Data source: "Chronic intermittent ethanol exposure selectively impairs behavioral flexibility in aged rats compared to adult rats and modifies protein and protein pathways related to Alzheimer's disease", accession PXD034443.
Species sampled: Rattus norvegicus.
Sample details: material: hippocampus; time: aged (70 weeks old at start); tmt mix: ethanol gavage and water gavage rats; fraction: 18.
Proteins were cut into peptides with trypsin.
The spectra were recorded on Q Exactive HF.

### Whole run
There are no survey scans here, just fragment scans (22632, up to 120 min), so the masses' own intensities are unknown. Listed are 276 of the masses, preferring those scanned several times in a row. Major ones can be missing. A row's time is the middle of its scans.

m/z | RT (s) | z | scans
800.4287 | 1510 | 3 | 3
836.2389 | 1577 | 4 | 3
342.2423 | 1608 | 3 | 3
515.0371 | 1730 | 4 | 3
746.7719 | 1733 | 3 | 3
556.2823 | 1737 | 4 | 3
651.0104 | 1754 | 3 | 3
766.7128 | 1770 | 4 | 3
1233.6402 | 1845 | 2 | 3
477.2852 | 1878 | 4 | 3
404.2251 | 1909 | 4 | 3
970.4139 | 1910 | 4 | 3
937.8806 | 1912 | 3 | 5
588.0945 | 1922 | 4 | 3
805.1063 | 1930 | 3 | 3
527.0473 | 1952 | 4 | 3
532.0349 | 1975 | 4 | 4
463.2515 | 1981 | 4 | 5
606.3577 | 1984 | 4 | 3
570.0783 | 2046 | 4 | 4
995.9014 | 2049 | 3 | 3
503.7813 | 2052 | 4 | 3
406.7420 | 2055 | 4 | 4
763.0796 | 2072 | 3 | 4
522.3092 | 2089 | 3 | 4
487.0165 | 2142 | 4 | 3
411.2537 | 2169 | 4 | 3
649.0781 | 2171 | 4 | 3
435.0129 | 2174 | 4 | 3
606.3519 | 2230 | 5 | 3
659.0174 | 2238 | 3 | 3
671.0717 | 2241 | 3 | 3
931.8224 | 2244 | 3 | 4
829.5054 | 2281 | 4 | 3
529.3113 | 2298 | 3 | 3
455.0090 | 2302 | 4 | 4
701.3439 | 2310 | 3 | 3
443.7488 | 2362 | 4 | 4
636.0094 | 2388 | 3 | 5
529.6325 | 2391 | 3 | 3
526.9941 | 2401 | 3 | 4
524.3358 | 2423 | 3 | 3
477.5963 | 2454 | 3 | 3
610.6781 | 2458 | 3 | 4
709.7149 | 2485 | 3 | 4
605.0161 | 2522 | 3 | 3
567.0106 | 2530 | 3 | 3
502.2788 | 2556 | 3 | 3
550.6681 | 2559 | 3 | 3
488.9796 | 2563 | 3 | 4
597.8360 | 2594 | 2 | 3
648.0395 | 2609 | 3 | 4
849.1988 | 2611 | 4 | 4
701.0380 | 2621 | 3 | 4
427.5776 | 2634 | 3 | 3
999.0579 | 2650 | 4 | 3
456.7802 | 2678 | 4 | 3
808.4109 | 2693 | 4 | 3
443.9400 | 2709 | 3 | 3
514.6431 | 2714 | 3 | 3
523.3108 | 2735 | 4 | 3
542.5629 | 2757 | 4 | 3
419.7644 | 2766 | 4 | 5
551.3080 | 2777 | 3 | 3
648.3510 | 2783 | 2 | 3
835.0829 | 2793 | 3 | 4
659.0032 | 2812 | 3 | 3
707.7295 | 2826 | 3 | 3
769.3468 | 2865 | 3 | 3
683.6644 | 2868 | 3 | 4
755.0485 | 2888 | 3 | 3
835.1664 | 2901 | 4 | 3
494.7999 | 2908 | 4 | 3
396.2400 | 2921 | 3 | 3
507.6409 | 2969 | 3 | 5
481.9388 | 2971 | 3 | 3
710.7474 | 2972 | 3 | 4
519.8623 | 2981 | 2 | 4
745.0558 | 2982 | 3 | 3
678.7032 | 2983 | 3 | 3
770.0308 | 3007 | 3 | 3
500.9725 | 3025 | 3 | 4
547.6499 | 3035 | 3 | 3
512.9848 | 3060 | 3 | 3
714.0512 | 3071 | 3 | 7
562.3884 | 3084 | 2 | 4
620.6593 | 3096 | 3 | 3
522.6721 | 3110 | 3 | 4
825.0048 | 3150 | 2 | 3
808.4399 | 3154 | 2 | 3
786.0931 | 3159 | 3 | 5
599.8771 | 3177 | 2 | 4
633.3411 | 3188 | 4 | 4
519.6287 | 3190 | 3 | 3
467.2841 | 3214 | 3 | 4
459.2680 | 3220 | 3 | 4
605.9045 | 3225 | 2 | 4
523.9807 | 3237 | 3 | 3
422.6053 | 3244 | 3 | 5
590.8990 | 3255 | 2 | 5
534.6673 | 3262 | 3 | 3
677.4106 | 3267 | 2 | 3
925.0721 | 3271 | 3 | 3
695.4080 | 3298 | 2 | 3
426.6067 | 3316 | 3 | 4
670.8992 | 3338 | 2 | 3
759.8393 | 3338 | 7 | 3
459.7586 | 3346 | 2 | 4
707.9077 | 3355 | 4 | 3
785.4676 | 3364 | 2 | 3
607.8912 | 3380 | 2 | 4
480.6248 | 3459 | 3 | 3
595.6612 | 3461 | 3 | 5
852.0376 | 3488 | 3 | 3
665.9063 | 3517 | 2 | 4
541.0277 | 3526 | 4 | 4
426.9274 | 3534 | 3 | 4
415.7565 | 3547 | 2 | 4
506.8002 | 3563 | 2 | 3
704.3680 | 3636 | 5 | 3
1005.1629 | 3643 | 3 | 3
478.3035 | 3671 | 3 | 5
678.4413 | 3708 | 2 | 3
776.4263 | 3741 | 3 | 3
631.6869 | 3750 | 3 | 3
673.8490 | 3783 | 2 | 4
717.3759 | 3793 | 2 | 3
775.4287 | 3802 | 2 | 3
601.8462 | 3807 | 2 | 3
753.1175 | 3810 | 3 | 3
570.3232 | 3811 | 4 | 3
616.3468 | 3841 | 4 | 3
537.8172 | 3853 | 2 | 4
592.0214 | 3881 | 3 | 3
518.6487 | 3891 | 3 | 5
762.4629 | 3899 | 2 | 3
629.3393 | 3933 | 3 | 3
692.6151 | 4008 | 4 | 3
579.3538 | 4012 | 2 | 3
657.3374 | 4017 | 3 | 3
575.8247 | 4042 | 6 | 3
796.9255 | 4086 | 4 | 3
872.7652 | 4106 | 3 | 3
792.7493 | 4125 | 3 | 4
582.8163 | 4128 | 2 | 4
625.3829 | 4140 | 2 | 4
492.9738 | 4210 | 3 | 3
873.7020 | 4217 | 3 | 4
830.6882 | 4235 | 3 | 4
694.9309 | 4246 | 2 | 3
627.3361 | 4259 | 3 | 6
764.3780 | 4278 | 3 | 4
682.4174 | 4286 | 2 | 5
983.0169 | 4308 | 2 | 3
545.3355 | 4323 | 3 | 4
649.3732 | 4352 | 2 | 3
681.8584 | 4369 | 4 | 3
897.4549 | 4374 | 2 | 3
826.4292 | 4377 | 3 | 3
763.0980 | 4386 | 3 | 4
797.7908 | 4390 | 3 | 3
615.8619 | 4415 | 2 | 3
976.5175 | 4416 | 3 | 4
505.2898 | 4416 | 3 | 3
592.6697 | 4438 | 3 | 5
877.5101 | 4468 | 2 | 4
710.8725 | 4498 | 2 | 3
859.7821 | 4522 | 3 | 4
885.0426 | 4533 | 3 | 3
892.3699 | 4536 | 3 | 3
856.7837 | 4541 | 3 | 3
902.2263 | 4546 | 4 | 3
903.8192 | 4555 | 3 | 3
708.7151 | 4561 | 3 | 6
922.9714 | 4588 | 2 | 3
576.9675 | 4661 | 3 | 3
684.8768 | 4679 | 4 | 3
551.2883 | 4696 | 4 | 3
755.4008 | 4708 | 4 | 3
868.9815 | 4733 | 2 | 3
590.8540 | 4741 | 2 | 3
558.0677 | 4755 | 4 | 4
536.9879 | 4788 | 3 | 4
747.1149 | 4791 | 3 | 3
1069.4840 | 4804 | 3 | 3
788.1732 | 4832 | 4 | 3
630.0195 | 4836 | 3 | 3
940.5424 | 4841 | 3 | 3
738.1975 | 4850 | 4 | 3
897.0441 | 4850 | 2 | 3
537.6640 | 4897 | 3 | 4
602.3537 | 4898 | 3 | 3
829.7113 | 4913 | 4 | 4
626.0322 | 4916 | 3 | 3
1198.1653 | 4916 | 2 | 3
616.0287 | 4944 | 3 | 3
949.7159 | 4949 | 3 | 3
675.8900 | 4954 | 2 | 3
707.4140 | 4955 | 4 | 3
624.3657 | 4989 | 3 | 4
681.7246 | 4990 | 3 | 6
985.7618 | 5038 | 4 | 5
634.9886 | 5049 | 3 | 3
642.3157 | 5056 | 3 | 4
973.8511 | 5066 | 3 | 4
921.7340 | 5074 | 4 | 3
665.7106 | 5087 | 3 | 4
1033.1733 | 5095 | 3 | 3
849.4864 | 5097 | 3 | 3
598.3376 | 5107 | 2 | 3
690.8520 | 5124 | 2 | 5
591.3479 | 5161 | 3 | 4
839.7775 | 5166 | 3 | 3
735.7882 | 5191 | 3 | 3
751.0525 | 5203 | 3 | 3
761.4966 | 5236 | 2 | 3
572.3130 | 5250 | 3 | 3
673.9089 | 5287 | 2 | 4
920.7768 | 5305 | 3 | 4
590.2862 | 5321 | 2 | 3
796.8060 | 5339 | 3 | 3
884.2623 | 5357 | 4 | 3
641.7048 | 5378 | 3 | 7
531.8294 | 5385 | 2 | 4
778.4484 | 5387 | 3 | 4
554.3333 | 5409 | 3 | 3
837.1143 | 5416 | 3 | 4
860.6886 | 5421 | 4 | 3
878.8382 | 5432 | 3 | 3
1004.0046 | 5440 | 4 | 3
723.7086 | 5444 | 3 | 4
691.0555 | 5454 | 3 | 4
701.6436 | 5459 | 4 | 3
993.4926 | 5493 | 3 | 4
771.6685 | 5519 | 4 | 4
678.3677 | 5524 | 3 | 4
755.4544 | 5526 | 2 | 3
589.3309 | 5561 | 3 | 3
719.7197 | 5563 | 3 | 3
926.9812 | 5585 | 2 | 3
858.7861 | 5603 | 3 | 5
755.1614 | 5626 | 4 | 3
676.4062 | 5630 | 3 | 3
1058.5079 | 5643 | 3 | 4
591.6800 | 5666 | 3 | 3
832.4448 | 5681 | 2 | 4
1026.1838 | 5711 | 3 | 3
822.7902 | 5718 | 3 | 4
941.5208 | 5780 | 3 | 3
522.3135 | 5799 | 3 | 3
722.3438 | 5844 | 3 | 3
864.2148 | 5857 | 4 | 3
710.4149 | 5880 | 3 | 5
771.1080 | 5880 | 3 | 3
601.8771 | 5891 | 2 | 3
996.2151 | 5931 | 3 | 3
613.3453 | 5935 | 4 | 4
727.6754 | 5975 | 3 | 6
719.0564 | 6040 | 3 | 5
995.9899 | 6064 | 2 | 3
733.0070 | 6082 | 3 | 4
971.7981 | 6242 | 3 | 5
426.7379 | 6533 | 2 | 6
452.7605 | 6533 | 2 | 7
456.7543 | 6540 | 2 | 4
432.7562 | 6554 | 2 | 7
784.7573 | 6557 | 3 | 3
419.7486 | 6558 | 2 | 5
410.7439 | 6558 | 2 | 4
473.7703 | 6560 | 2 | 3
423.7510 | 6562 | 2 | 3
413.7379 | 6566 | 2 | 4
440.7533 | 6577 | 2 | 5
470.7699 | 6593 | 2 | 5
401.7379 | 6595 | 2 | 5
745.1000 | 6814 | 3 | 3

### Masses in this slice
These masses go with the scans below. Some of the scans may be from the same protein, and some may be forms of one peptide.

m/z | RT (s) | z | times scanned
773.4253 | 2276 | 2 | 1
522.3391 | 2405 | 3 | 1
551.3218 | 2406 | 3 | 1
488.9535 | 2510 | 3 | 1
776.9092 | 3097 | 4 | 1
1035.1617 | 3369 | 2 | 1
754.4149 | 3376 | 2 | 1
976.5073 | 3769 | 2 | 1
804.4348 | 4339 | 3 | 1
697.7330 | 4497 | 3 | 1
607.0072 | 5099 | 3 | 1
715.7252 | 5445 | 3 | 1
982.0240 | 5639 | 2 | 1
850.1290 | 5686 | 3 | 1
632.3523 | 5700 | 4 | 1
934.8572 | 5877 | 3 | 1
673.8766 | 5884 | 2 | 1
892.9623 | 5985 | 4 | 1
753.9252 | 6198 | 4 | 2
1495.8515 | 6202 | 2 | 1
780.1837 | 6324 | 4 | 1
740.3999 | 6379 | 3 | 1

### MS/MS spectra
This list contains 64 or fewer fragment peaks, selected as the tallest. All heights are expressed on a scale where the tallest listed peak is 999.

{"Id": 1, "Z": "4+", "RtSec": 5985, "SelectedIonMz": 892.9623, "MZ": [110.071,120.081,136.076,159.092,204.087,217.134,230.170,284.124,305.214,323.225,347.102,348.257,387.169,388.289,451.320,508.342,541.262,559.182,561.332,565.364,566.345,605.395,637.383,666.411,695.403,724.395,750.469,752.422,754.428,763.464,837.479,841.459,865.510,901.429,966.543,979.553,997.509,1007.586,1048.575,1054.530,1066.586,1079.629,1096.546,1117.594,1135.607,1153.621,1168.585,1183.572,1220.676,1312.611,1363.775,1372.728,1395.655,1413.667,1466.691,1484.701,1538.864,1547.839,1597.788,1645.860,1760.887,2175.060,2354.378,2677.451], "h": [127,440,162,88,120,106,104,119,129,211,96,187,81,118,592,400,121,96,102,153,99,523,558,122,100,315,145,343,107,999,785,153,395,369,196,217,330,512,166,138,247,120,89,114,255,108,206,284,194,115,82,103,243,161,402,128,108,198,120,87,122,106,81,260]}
Suggested sequence: [+304.2071]-SVFGGLNSSFSTFPMASPGSLGEPFPTNK[+304.2071]
Match probability: 90%
Identified fragments: 120.081 = imm. F; 284.124 = GEP internal; 305.214 = intact tag; 387.169 = PMAS internal; 451.320 = y1; 541.262 = PGSLGE internal; 565.364 = y2; 666.411 = y3; 695.403 = b4; 752.422 = b5; 763.464 = y4; 865.510 = b6; 979.553 = b7; 1007.586 = y6; 1048.575 = b8-H2O; 1066.586 = b8; 1135.607 = b9-H2O; 1153.621 = b9; 1547.839 = y12

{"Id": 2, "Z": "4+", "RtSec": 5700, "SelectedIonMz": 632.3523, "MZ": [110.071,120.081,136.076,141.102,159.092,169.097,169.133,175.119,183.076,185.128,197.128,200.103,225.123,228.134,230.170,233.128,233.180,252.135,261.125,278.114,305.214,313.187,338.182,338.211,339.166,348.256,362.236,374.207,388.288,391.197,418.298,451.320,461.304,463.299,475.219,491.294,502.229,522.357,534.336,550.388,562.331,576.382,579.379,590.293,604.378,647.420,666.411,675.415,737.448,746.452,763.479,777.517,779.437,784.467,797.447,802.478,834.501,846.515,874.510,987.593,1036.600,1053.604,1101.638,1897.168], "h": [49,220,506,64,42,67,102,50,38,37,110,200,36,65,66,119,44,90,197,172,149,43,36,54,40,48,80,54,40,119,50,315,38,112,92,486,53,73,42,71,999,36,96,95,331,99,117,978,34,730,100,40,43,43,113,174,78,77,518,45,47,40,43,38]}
Suggested sequence: [+304.2071]-WLPTPATFPVYDPASGAK[+304.2071]
Match probability: 99%
Identified fragments: 120.081 = imm. F; 136.076 = imm. Y; 159.092 = imm. W; 305.214 = intact tag; 451.320 = y1; 463.299 = a1; 475.219 = PVYD internal; 491.294 = b1; 522.357 = y2; 576.382 = a2; 579.379 = y3; 604.378 = b2; 666.411 = y4; 737.448 = y5; 784.467 = b4-H2O; 802.478 = b4; 834.501 = y6; 1053.604 = b7-H2O

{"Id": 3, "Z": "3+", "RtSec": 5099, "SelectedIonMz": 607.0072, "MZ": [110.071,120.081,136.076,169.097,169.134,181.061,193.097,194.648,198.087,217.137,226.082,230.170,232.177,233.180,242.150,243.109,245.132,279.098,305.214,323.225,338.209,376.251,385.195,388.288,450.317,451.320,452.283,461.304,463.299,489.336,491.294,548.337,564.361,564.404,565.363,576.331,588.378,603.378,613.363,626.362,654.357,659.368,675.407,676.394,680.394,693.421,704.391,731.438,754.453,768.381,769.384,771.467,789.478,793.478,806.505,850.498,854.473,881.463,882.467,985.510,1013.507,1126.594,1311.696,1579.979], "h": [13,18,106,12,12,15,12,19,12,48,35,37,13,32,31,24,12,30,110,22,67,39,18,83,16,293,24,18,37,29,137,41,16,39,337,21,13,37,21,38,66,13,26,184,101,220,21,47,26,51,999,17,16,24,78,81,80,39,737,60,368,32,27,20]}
Suggested sequence: [+304.2071]-WYDLMIQNK[+304.2071]
Match probability: 99%
Identified fragments: 136.076 = imm. Y; 217.137 = LM-CO internal; 242.150 = IQ internal; 243.109 = QN internal; 245.132 = LM internal; 279.098 = YD internal; 305.214 = intact tag; 451.320 = y1; 463.299 = a1; 491.294 = b1; 548.337 = y2-NH3; 565.363 = y2; 626.362 = a2; 654.357 = b2; 675.407 = y3-H2O; 676.394 = y3-NH3; 693.421 = y3; 769.384 = b3; 789.478 = y4-NH3; 806.505 = y4; 854.473 = a4; 882.467 = b4; 985.510 = a5; 1013.507 = b5; 1126.594 = b6; 1311.696 = y8-NH3

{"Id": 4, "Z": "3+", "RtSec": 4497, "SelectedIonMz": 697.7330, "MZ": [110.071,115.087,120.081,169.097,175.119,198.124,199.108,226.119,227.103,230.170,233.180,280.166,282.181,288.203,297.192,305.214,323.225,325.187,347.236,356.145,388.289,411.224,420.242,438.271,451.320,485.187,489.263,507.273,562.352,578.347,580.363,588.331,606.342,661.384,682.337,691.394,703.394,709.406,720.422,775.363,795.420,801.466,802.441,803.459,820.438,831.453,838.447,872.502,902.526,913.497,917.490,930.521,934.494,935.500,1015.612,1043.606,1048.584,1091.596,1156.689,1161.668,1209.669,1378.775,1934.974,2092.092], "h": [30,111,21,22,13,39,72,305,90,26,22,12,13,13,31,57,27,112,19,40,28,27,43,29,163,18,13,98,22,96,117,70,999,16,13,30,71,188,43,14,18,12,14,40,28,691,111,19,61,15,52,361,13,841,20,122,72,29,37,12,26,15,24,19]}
Suggested sequence: [+304.2071]-DSVPQVLLPEEEK[+304.2071]
Match probability: 99%
Identified fragments: 198.124 = PQ-CO internal; 199.108 = PE-CO internal; 226.119 = PQ internal; 227.103 = PE internal; 305.214 = intact tag; 325.187 = VPQ internal; 356.145 = PEE internal; 420.242 = b1; 438.271 = PQVL internal; 451.320 = y1; 485.187 = PEEE internal; 489.263 = b2-H2O; 507.273 = b2; 562.352 = y2-H2O; 578.347 = a3; 580.363 = y2; 588.331 = b3-H2O; 606.342 = b3; 691.394 = y3-H2O; 703.394 = b4; 709.406 = y3; 803.459 = a5; 820.438 = y4-H2O; 831.453 = b5; 838.447 = y4; 902.526 = a6; 913.497 = b6-NH3; 917.490 = y5-H2O; 930.521 = b6; 935.500 = y5; 1015.612 = a7; 1043.606 = b7; 1048.584 = y6; 1156.689 = b8; 1161.668 = y7

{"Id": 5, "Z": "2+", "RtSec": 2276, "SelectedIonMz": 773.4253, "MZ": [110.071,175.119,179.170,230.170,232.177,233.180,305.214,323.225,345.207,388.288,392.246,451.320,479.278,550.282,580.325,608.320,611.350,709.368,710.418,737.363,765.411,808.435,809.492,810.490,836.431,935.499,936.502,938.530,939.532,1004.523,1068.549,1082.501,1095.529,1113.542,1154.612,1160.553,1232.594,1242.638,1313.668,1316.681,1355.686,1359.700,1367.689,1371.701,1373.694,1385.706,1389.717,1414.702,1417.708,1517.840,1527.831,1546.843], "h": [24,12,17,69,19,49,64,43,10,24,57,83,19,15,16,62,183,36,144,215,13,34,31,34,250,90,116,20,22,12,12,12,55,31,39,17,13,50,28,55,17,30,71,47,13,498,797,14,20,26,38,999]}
Suggested sequence: [+304.2071]-SSEEVVC[+57.0215]K[+304.2071]
Match probability: 99%
Identified fragments: 305.214 = intact tag; 392.246 = b1; 451.320 = y1; 479.278 = b2; 580.325 = a3; 608.320 = b3; 611.350 = y2; 709.368 = a4; 710.418 = y3; 737.363 = b4; 808.435 = a5; 809.492 = y4; 836.431 = b5; 935.499 = b6; 938.530 = y5; 939.532 = y5 isotope; 1095.529 = b7; 1154.612 = y7

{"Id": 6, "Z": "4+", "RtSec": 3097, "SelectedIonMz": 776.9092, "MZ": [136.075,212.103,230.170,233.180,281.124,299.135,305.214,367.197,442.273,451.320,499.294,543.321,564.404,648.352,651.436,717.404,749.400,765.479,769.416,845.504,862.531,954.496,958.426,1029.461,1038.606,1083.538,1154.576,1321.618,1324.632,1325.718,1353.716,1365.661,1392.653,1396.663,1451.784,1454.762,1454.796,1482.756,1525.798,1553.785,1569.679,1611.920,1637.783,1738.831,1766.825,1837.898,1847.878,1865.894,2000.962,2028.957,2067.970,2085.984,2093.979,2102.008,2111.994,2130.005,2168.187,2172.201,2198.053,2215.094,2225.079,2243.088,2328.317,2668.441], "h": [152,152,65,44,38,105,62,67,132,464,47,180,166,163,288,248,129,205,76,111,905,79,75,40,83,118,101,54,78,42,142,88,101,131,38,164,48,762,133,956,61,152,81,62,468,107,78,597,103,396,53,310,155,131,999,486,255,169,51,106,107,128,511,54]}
Suggested sequence: [+304.2071]-HTPEGQEAPDRDEVYTIPNSLK[+304.2071]
Match probability: 99%
Identified fragments: 136.075 = imm. Y; 212.103 = PN internal; 281.124 = PNS-H2O internal; 299.135 = PNS internal; 305.214 = intact tag; 442.273 = b1; 451.320 = y1; 543.321 = b2; 564.404 = y2; 651.436 = y3; 765.479 = y4; 769.416 = b4; 845.504 = y5-NH3; 862.531 = y5; 954.496 = b6; 1083.538 = b7; 1154.576 = b8; 1637.783 = b12; 1738.831 = a13; 1766.825 = b13; 1837.898 = a14; 1847.878 = b14-H2O; 1865.894 = b14; 2000.962 = a15; 2028.957 = b15; 2102.008 = a16; 2111.994 = b16-H2O; 2130.005 = b16; 2215.094 = a17; 2225.079 = b17-H2O; 2243.088 = b17

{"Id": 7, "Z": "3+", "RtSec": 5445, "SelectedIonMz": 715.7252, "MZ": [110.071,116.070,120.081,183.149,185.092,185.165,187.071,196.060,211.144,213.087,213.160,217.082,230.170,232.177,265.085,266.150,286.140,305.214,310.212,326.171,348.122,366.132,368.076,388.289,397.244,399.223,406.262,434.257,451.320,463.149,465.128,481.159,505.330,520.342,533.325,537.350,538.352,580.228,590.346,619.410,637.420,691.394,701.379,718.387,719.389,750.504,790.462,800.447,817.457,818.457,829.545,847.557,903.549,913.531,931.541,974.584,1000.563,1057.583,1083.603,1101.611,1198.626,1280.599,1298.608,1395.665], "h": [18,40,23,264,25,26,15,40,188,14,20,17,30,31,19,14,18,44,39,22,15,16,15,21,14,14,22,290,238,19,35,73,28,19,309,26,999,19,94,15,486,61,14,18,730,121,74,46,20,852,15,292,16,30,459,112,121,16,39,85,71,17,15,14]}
Suggested sequence: [+304.2071]-EVGEVLC[+47.9847]TDPLVSK[+304.2071]
Match probability: 85%
Identified fragments: 183.149 = PL-CO internal; 185.092 = DP-CO internal; 185.165 = VL-CO internal; 187.071 = GE internal; 211.144 = PL internal; 213.087 = DP internal; 213.160 = VL internal; 217.082 = TD internal; 265.085 = LC[+47.9847] internal; 286.140 = VGE internal; 305.214 = intact tag; 310.212 = PLV internal; 326.171 = DPL internal; 348.122 = LC[+47.9847]T-H2O internal; 366.132 = LC[+47.9847]T internal; 368.076 = C[+47.9847]TD internal; 397.244 = PLVS internal; 399.223 = GEVL internal; 406.262 = a1; 434.257 = b1; 451.320 = y1; 465.128 = C[+47.9847]TDP internal; 481.159 = LC[+47.9847]TD internal; 505.330 = a2; 520.342 = y2-H2O; 533.325 = b2; 538.352 = y2; 590.346 = b3; 619.410 = y3-H2O; 637.420 = y3; 691.394 = a4; 701.379 = b4-H2O; 719.389 = b4; 750.504 = y4; 790.462 = a5; 800.447 = b5-H2O; 818.457 = b5; 829.545 = y5-H2O; 847.557 = y5; 903.549 = a6; 913.531 = b6-H2O; 931.541 = b6; 1280.599 = b9-H2O; 1298.608 = b9; 1395.665 = b10

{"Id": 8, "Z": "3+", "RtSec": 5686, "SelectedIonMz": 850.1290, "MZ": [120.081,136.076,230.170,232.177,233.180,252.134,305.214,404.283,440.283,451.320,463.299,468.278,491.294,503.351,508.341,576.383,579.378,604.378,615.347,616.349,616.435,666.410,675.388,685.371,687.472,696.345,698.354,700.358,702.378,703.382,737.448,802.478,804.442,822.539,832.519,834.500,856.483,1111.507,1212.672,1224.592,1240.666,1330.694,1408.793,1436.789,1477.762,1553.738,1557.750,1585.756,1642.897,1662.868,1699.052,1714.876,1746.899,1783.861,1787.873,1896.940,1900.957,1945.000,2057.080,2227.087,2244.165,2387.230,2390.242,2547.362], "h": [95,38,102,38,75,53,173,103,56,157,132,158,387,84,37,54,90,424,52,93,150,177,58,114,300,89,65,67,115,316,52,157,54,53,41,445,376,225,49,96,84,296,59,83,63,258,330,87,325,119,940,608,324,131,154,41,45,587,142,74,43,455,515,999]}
Compared with scan 2, this peptide measures about 21.99 Da heavier. Recurring here: that scan's b1, b2, b4, y1, y3, y4, y5 and y6.
Suggested sequence: [+304.2071]-WLPTPATFPVYDPASGAK[+304.2071] + a sodium ion in place of a proton (+21.982 Da) (site open)
Match probability: 90%
Identified fragments: 120.081 = imm. F; 136.076 = imm. Y; 305.214 = intact tag; 451.320 = y1; 463.299 = a1; 491.294 = b1; 576.383 = a2; 579.378 = y3; 604.378 = b2; 666.410 = y4; 737.448 = y5; 802.478 = b4; 834.500 = y6; 1330.694 = y10; 1477.762 = y11; 1714.876 = b12; 1746.899 = y14; 1945.000 = y16

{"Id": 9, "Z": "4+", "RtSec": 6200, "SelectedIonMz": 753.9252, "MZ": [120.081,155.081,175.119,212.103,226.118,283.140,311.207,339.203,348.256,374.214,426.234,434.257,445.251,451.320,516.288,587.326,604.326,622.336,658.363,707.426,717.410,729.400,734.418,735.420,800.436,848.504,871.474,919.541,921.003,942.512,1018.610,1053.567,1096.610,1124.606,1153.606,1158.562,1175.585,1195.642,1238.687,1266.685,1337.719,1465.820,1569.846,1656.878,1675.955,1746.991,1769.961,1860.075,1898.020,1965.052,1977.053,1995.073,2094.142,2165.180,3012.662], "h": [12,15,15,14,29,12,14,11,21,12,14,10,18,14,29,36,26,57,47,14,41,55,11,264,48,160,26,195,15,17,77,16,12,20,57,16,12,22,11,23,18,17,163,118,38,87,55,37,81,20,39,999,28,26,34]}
Suggested sequence: no reliable match

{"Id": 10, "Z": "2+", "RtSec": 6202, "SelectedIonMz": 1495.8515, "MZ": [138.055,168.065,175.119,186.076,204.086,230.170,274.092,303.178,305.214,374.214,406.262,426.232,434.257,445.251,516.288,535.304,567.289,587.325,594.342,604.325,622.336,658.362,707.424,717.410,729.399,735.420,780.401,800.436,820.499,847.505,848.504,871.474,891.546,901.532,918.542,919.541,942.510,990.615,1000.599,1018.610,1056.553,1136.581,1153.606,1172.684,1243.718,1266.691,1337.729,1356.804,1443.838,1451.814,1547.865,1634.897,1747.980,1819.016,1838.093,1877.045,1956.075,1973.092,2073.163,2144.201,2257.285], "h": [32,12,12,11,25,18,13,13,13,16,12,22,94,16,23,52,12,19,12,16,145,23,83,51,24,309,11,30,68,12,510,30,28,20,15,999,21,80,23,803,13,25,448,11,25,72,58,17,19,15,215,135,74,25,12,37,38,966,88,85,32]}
Suggested sequence: [+304.2071]-ETSLLAVPGALSPLAIPNAAAAAAAAAAGR
Match probability: 99%
Identified fragments: 175.119 = y1; 303.178 = y3; 305.214 = intact tag; 374.214 = y4; 406.262 = a1; 426.232 = PGALS internal; 434.257 = b1; 445.251 = y5; 516.288 = y6; 535.304 = b2; 587.325 = y7; 594.342 = a3; 604.325 = b3-H2O; 622.336 = b3; 658.362 = y8; 707.424 = a4; 717.410 = b4-H2O; 729.399 = y9; 735.420 = b4; 800.436 = y10; 848.504 = b5; 871.474 = y11; 891.546 = a6; 901.532 = b6-H2O; 919.541 = b6; 942.510 = y12; 990.615 = a7; 1000.599 = b7-H2O; 1018.610 = b7; 1056.553 = y13; 1136.581 = y14-NH3; 1153.606 = y14; 1172.684 = b9; 1243.718 = b10; 1266.691 = y15; 1337.729 = y16; 1356.804 = b11; 1443.838 = b12; 1547.865 = y18; 1634.897 = y19; 1747.980 = y20; 1819.016 = y21; 1838.093 = b16; 1956.075 = y23-NH3; 1973.092 = y23

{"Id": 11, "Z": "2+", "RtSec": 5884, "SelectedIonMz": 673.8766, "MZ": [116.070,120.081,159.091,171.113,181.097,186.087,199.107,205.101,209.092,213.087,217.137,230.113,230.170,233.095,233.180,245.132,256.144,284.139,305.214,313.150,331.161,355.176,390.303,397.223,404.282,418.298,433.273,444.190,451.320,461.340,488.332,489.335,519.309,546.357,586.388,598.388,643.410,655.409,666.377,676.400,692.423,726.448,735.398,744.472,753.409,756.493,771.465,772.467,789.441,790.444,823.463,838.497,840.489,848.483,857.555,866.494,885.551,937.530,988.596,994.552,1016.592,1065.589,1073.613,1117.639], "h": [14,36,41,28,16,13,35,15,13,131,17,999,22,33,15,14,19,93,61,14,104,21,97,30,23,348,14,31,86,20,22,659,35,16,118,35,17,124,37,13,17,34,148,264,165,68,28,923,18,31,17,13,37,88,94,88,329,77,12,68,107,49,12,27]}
Suggested sequence: [+304.2071]-IAPWIMTPN
Match probability: 99%
Identified fragments: 159.091 = imm. W; 171.113 = TP-CO internal; 181.097 = TP-H2O internal; 199.107 = TP internal; 205.101 = MT-CO internal; 213.087 = y2-NH3; 217.137 = IM-CO internal; 230.113 = y2; 233.095 = MT internal; 245.132 = IM internal; 256.144 = PW-CO internal; 284.139 = PW internal; 305.214 = intact tag; 313.150 = y3-H2O; 331.161 = y3; 355.176 = APW internal; 390.303 = a1; 397.223 = PWI internal; 418.298 = b1; 444.190 = y4-H2O; 461.340 = a2; 489.335 = b2; 586.388 = b3; 744.472 = a4; 772.467 = b4; 857.555 = a5; 885.551 = b5; 988.596 = a6; 1016.592 = b6; 1117.639 = b7

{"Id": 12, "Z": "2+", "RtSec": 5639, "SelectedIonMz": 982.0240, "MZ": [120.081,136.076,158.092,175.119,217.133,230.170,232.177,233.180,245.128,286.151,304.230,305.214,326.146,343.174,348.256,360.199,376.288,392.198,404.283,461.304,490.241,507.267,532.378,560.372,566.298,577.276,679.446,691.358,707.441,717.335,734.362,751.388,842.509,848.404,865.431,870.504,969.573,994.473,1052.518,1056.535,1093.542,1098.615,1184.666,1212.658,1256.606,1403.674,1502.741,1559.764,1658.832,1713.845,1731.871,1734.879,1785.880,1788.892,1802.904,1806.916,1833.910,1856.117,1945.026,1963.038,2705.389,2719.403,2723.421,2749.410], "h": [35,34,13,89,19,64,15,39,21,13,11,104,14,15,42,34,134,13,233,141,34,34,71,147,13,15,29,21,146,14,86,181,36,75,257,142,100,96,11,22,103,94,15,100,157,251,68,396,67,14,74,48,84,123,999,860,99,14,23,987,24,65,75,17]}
Suggested sequence: [+304.2071]-VGVFYVENPFFGQR
Match probability: 99%
Identified fragments: 120.081 = imm. F; 136.076 = imm. Y; 158.092 = y1-NH3; 175.119 = y1; 217.133 = PF-CO internal; 245.128 = PF internal; 286.151 = y2-NH3; 305.214 = intact tag; 343.174 = y3-NH3; 360.199 = y3; 376.288 = a1; 392.198 = PFF internal; 404.283 = b1; 461.304 = b2; 490.241 = y4-NH3; 507.267 = y4; 532.378 = a3; 560.372 = b3; 577.276 = PFFGQ internal; 679.446 = a4; 707.441 = b4; 734.362 = y6-NH3; 751.388 = y6; 842.509 = a5; 848.404 = y7-NH3; 865.431 = y7; 870.504 = b5; 969.573 = b6; 994.473 = y8; 1093.542 = y9; 1098.615 = b7; 1184.666 = a8; 1212.658 = b8; 1256.606 = y10; 1403.674 = y11; 1502.741 = y12; 1559.764 = y13; 1963.038 = prec

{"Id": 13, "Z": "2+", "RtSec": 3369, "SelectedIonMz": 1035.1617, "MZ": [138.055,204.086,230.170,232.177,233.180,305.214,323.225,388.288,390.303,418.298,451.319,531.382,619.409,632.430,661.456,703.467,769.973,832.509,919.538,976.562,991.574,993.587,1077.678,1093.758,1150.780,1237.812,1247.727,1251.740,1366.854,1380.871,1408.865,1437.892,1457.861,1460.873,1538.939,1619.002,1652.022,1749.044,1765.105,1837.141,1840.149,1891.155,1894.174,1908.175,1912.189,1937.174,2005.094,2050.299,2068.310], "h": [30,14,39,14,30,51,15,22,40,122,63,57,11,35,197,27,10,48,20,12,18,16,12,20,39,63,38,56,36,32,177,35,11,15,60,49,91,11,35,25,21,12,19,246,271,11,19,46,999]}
Suggested sequence: [+304.2071]-IITAESGK[+304.2071]PLK[+304.2071]
Match probability: 99%
Identified fragments: 305.214 = intact tag; 390.303 = a1; 418.298 = b1; 451.319 = y1; 531.382 = b2; 619.409 = y6 2+; 632.430 = b3; 661.456 = y3; 703.467 = b4; 769.973 = y9 2+; 832.509 = b5; 919.538 = b6; 976.562 = b7; 1093.758 = y4; 1150.780 = y5; 1237.812 = y6; 1366.854 = y7; 1380.871 = a8; 1408.865 = b8; 1437.892 = y8; 1538.939 = y9; 1619.002 = b10; 1652.022 = y10

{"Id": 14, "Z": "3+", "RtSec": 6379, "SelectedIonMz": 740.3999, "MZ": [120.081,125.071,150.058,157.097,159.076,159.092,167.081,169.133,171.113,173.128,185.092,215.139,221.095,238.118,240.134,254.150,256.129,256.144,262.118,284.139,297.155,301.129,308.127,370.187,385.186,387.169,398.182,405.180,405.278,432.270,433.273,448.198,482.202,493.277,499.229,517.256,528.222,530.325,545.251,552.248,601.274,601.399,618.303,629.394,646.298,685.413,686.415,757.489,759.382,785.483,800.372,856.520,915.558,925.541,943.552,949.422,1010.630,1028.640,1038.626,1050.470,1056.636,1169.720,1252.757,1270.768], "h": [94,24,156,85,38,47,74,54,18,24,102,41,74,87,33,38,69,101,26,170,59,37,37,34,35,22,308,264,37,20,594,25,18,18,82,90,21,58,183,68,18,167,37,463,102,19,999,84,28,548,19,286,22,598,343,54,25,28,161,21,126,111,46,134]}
Suggested sequence: [+304.2071]-QPVGVASIITPWNFPSAM
Match probability: 99%
Identified fragments: 120.081 = imm. F; 150.058 = y1; 157.097 = VG internal; 159.076 = AS internal; 159.092 = imm. W; 167.081 = PS-H2O internal; 171.113 = VA internal; 185.092 = PS internal; 215.139 = IT internal; 221.095 = y2; 238.118 = PSA-H2O internal; 254.150 = PVG internal; 256.129 = PSA internal; 256.144 = PW-CO internal; 262.118 = NF internal; 284.139 = PW internal; 301.129 = WN internal; 308.127 = y3; 385.186 = TPW internal; 387.169 = y4-H2O; 398.182 = PWN internal; 405.180 = y4; 405.278 = a1; 433.273 = b1; 448.198 = WNF internal; 499.229 = TPWN internal; 530.325 = b2; 545.251 = PWNF internal; 552.248 = y5; 601.399 = a3; 629.394 = b3; 686.415 = b4; 757.489 = a5; 785.483 = b5; 856.520 = b6; 915.558 = a7; 925.541 = b7-H2O; 943.552 = b7; 949.422 = y8; 1028.640 = a8; 1038.626 = b8-H2O; 1050.470 = y9; 1056.636 = b8; 1169.720 = b9; 1252.757 = b10-H2O; 1270.768 = b10

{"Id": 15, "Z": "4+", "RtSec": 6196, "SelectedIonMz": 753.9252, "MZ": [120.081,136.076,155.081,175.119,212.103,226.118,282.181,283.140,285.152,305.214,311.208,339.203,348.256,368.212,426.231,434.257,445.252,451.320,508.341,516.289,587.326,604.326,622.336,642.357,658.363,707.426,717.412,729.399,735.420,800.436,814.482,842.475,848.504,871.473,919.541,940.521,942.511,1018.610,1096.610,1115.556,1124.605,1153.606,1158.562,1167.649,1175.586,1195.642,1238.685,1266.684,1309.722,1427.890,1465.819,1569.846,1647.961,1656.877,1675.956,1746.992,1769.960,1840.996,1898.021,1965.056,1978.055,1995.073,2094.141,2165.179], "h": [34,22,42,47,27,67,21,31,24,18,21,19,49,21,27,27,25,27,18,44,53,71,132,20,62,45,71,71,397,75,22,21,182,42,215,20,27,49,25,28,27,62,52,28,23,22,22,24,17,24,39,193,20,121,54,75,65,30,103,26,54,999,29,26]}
Suggested sequence: unknown

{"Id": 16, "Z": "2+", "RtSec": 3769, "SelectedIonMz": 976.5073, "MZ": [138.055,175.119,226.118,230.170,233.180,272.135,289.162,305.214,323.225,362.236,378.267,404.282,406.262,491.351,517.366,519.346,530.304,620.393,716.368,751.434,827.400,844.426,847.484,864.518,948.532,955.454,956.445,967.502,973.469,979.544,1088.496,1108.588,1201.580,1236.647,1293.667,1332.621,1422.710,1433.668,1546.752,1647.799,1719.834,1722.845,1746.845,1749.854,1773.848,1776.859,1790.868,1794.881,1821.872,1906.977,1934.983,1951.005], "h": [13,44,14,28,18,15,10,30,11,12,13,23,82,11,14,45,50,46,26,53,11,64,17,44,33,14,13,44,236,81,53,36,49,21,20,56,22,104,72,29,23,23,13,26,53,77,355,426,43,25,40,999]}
Suggested sequence: [+304.2071]-TITMLDEQGEQLNR
Match probability: 99%
Identified fragments: 175.119 = y1; 272.135 = y2-NH3; 289.162 = y2; 305.214 = intact tag; 378.267 = a1; 406.262 = b1; 491.351 = a2; 519.346 = b2; 530.304 = y4; 620.393 = b3; 716.368 = y6; 751.434 = b4; 827.400 = y7-NH3; 844.426 = y7; 864.518 = b5; 955.454 = y8-H2O; 956.445 = y8-NH3; 967.502 = prec-H2O 2+; 973.469 = y8; 979.544 = b6; 1088.496 = y9; 1108.588 = b7; 1201.580 = y10; 1236.647 = b8; 1293.667 = b9; 1332.621 = y11; 1422.710 = b10; 1433.668 = y12; 1546.752 = y13

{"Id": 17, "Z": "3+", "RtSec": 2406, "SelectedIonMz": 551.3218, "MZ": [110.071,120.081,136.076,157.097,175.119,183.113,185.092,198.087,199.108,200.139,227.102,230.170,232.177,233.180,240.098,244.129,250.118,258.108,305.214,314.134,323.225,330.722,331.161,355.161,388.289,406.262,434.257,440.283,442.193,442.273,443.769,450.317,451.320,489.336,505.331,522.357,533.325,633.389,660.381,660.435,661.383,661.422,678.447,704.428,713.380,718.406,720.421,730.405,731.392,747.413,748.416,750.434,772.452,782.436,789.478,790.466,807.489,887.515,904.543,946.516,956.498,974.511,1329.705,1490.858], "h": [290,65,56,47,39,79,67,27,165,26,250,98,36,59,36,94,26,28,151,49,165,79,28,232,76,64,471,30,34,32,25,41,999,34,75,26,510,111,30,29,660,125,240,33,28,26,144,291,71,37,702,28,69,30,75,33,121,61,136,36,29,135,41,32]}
Suggested sequence: [+304.2071]-EVQSPEQVK[+304.2071]
Match probability: 99%
Identified fragments: 157.097 = SP-CO internal; 185.092 = SP internal; 199.108 = PE-CO internal; 227.102 = PE internal; 240.098 = EQ-H2O internal; 258.108 = EQ internal; 305.214 = intact tag; 314.134 = SPE internal; 355.161 = PEQ internal; 406.262 = a1; 434.257 = b1; 442.193 = QSPE internal; 443.769 = y5-H2O 2+; 451.320 = y1; 505.331 = a2; 533.325 = b2; 633.389 = a3; 660.435 = y3-H2O; 661.383 = b3; 661.422 = y3-NH3; 678.447 = y3; 720.421 = a4; 730.405 = b4-H2O; 731.392 = b4-NH3; 748.416 = b4; 789.478 = y4-H2O; 790.466 = y4-NH3; 807.489 = y4; 887.515 = y5-NH3; 904.543 = y5; 946.516 = a6; 956.498 = b6-H2O; 974.511 = b6

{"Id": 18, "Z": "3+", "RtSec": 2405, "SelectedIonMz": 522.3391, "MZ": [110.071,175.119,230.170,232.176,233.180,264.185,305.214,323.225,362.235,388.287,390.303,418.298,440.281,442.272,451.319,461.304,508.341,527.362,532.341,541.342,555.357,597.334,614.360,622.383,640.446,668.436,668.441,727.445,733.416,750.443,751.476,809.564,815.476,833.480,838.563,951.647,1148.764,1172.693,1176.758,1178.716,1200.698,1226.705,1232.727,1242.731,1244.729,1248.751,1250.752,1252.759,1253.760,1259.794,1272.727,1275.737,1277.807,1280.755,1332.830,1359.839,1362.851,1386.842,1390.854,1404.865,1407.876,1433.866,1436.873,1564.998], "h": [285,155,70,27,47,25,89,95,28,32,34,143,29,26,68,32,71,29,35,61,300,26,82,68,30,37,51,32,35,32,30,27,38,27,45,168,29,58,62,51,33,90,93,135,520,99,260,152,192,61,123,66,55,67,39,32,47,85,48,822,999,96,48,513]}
Suggested sequence: [+304.2071]-TK[+304.2071]LPQTLR
Match probability: 90%
Identified fragments: 175.119 = y1; 305.214 = intact tag; 597.334 = y5-NH3; 614.360 = y5; 727.445 = y6; 838.563 = b2; 951.647 = b3; 1148.764 = a5; 1176.758 = b5; 1259.794 = b6-H2O; 1277.807 = b6; 1564.998 = prec

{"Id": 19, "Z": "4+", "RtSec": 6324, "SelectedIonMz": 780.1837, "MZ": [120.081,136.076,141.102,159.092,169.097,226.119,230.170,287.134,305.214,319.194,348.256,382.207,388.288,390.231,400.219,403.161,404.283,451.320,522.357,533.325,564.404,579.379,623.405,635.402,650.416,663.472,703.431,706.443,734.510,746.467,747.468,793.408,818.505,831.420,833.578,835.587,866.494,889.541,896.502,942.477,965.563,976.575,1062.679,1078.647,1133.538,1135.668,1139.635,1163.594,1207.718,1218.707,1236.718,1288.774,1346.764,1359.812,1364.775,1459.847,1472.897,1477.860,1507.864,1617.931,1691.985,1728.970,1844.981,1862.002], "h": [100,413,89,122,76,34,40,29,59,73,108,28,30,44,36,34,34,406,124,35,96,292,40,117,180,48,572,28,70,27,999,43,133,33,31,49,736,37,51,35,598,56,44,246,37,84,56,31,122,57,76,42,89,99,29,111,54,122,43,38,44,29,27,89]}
Suggested sequence: [+304.2071]-VEAVYVLGTQLWTDVYSAAPAGAK[+304.2071]
Match probability: 99%
Identified fragments: 136.076 = imm. Y; 141.102 = AP-CO internal; 159.092 = imm. W; 169.097 = AP internal; 226.119 = PAG internal; 287.134 = GTQ internal; 305.214 = intact tag; 400.219 = LGTQ internal; 403.161 = WTD internal; 404.283 = b1; 451.320 = y1; 522.357 = y2; 533.325 = b2; 579.379 = y3; 650.416 = y4; 703.431 = b4; 747.468 = y5; 818.505 = y6; 866.494 = b5; 889.541 = y7; 965.563 = b6; 976.575 = y8; 1078.647 = b7; 1135.668 = b8; 1139.635 = y9; 1218.707 = b9-H2O; 1236.718 = b9; 1346.764 = b10-H2O; 1364.775 = b10; 1459.847 = b11-H2O; 1477.860 = b11; 1862.002 = b14-H2O

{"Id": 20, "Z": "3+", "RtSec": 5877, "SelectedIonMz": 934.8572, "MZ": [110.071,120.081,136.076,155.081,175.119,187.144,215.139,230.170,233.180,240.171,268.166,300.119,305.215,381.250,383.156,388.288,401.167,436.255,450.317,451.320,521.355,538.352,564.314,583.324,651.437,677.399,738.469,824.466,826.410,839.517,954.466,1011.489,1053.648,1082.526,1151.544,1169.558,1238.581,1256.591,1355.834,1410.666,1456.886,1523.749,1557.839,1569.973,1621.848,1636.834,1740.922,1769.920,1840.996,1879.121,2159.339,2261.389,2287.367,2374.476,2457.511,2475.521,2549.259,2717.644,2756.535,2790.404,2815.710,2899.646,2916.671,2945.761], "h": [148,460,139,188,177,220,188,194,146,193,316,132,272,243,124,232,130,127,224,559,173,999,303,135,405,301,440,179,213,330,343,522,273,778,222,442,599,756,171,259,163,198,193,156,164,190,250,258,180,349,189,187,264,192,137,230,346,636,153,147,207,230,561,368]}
Suggested sequence: [+304.2071]-FMENQGASSPGILILTTSLSK[+304.2071]
Match probability: 98%
Identified fragments: 120.081 = imm. F; 155.081 = PG internal; 187.144 = LT-CO internal; 215.139 = LT internal; 268.166 = PGI internal; 305.215 = intact tag; 381.250 = PGIL internal; 451.320 = y1; 538.352 = y2; 583.324 = b2; 651.437 = y3; 738.469 = y4; 826.410 = b4; 839.517 = y5; 954.466 = b5; 1011.489 = b6; 1053.648 = y7; 1082.526 = b7; 1151.544 = b8-H2O; 1169.558 = b8; 1238.581 = b9-H2O; 1256.591 = b9; 1410.666 = b11; 1523.749 = b12; 1636.834 = b13

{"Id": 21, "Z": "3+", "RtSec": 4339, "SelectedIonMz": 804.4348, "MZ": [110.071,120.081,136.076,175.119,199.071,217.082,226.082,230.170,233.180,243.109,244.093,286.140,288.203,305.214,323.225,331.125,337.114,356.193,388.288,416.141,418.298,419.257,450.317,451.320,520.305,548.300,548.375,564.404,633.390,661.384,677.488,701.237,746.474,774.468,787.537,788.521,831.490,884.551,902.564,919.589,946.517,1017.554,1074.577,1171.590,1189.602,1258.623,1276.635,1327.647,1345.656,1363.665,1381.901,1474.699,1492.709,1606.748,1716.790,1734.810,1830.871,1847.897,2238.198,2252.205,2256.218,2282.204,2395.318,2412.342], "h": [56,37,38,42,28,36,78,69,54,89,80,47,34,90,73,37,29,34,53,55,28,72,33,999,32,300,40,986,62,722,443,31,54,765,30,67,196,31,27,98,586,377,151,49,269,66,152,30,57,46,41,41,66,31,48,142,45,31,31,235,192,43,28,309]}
Suggested sequence: [+304.2071]-NELLGDAGN[+0.9840]SSENQLIK[+304.2071]
Match probability: 99%
Identified fragments: 199.071 = SE-H2O internal; 217.082 = SE internal; 226.082 = EN-H2O internal; 243.109 = NQ internal; 244.093 = EN internal; 286.140 = LGD internal; 305.214 = intact tag; 331.125 = SEN internal; 356.193 = NQL internal; 419.257 = b1; 451.320 = y1; 520.305 = a2; 548.300 = b2; 564.404 = y2; 633.390 = a3; 661.384 = b3; 677.488 = y3; 746.474 = a4; 774.468 = b4; 787.537 = y4-H2O; 788.521 = y4-NH3; 831.490 = b5; 902.564 = y5-NH3; 919.589 = y5; 946.517 = b6; 1017.554 = b7; 1074.577 = b8; 1171.590 = b9-H2O; 1189.602 = b9; 1258.623 = b10-H2O; 1276.635 = b10; 1345.656 = b11-H2O; 1363.665 = b11; 1474.699 = b12-H2O; 1492.709 = b12; 1606.748 = b13; 1716.790 = b14-H2O; 1734.810 = b14; 1830.871 = b15-NH3; 1847.897 = b15

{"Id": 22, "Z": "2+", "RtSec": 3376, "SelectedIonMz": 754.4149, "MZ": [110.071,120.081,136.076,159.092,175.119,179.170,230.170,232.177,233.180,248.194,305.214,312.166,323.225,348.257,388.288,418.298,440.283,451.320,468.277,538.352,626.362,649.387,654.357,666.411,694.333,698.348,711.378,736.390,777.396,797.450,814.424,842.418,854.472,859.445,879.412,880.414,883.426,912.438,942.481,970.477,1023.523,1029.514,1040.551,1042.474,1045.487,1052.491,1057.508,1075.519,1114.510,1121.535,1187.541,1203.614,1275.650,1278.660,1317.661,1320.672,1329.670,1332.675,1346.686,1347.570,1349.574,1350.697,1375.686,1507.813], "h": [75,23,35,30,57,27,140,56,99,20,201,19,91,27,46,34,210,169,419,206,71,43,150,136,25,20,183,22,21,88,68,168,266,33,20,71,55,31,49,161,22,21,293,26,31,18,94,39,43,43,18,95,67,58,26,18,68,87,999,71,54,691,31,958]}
Suggested sequence: [+304.2071]-YWGMQSK[+304.2071]
Match probability: 99%
Identified fragments: 136.076 = imm. Y; 159.092 = imm. W; 305.214 = intact tag; 440.283 = a1; 451.320 = y1; 468.277 = b1; 538.352 = y2; 626.362 = a2; 649.387 = y3-NH3; 654.357 = b2; 666.411 = y3; 711.378 = b3; 797.450 = y4; 814.424 = a4; 842.418 = b4; 854.472 = y5; 942.481 = a5; 970.477 = b5; 1023.523 = y6-NH3; 1029.514 = a6; 1040.551 = y6; 1057.508 = b6; 1507.813 = prec

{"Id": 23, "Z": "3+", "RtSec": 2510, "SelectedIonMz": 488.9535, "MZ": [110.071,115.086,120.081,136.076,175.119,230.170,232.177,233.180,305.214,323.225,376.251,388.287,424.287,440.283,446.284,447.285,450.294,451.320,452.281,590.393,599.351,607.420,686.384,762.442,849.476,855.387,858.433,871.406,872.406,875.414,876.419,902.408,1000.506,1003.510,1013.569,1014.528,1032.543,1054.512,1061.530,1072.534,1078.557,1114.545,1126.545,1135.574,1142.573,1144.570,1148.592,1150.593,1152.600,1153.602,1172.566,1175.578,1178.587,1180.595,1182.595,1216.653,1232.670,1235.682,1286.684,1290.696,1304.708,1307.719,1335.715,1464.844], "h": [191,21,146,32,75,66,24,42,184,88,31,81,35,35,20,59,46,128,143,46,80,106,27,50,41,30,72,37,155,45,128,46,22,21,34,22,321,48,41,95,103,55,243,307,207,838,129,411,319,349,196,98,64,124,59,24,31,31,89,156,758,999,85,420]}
Suggested sequence: [+304.2071]-FFSRGDK[+304.2071]
Match probability: 90%
Identified fragments: 120.081 = imm. F; 305.214 = intact tag; 424.287 = a1; 451.320 = y1; 452.281 = b1; 599.351 = b2; 686.384 = b3; 762.442 = y4-NH3; 849.476 = y5-NH3; 1013.569 = y6; 1014.528 = b6; 1464.844 = prec

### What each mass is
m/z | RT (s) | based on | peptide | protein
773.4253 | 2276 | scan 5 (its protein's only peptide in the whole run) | [+304.2071]-SSEEVVC[+57.0215]K[+304.2071] | Them4 (rests on one peptide)
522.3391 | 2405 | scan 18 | [+304.2071]-TK[+304.2071]LPQTLR | Cog3
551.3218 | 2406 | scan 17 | [+304.2071]-EVQSPEQVK[+304.2071] | Mitochondrial fission regulator (Q7TP73)
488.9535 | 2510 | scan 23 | [+304.2071]-FFSRGDK[+304.2071] | Mitochondrial fission regulator (Q7TP73)
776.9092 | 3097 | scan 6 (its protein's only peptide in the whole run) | [+304.2071]-HTPEGQEAPDRDEVYTIPNSLK[+304.2071] | Mfap3l (rests on one peptide)
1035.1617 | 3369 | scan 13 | [+304.2071]-IITAESGK[+304.2071]PLK[+304.2071] | Aldh5a1
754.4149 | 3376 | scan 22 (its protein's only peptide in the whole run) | [+304.2071]-YWGMQSK[+304.2071] | Pitpnm2 (rests on one peptide)
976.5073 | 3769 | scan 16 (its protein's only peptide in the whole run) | [+304.2071]-TITMLDEQGEQLNR | Snap23 (rests on one peptide)
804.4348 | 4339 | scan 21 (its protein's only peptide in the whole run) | [+304.2071]-NELLGDAGN[+0.9840]SSENQLIK[+304.2071] | Vti1a (rests on one peptide)
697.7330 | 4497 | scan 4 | [+304.2071]-DSVPQVLLPEEEK[+304.2071] | Arhgef6
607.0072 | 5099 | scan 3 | [+304.2071]-WYDLMIQNK[+304.2071] | Aldh5a1
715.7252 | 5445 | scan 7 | [+304.2071]-EVGEVLC[+47.9847]TDPLVSK[+304.2071] | Aldh5a1
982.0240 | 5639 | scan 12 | [+304.2071]-VGVFYVENPFFGQR | Padi2
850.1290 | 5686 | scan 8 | [+304.2071]-WLPTPATFPVYDPASGAK[+304.2071] with a sodium ion in place of a proton (+21.982 Da) (unlocalised) | Aldh5a1
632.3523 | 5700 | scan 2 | [+304.2071]-WLPTPATFPVYDPASGAK[+304.2071] | Aldh5a1
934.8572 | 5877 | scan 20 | [+304.2071]-FMENQGASSPGILILTTSLSK[+304.2071] | Arhgef6
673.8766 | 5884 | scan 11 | [+304.2071]-IAPWIMTPN | Padi2
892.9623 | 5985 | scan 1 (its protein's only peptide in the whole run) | [+304.2071]-SVFGGLNSSFSTFPMASPGSLGEPFPTNK[+304.2071] | Mcm3ap (rests on one peptide)
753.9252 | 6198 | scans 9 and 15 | unknown | -
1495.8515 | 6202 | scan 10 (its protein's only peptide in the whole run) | [+304.2071]-ETSLLAVPGALSPLAIPNAAAAAAAAAAGR | Ptbp2 (rests on one peptide)
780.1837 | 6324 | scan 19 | [+304.2071]-VEAVYVLGTQLWTDVYSAAPAGAK[+304.2071] | Padi2
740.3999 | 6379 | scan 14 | [+304.2071]-QPVGVASIITPWNFPSAM | Aldh5a1

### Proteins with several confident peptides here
- Scans 2, 3, 7, 8, 13 and 14: 5 peptides of Succinate-semialdehyde dehydrogenase, mitochondrial (Aldh5a1, P51650). These scans cover residues 57-74, 115-123, 129-139, 181-198 and 254-267 of its 523 residues.
- Scans 4 and 20: 2 peptides of Rho guanine nucleotide exchange factor 6 (Arhgef6, Q5XXR3). These scans cover residues 355-375 and 679-691 of its 772 residues.
- Scans 11, 12 and 19: 3 peptides of Protein-arginine deiminase type-2 (Padi2, P20717). These scans cover residues 15-38, 212-225 and 294-302 of its 665 residues.
- Scans 17 and 23: 2 peptides of Mitochondrial fission regulator (Q7TP73). These scans cover residues 634-642 and 883-889 of its 1645 residues.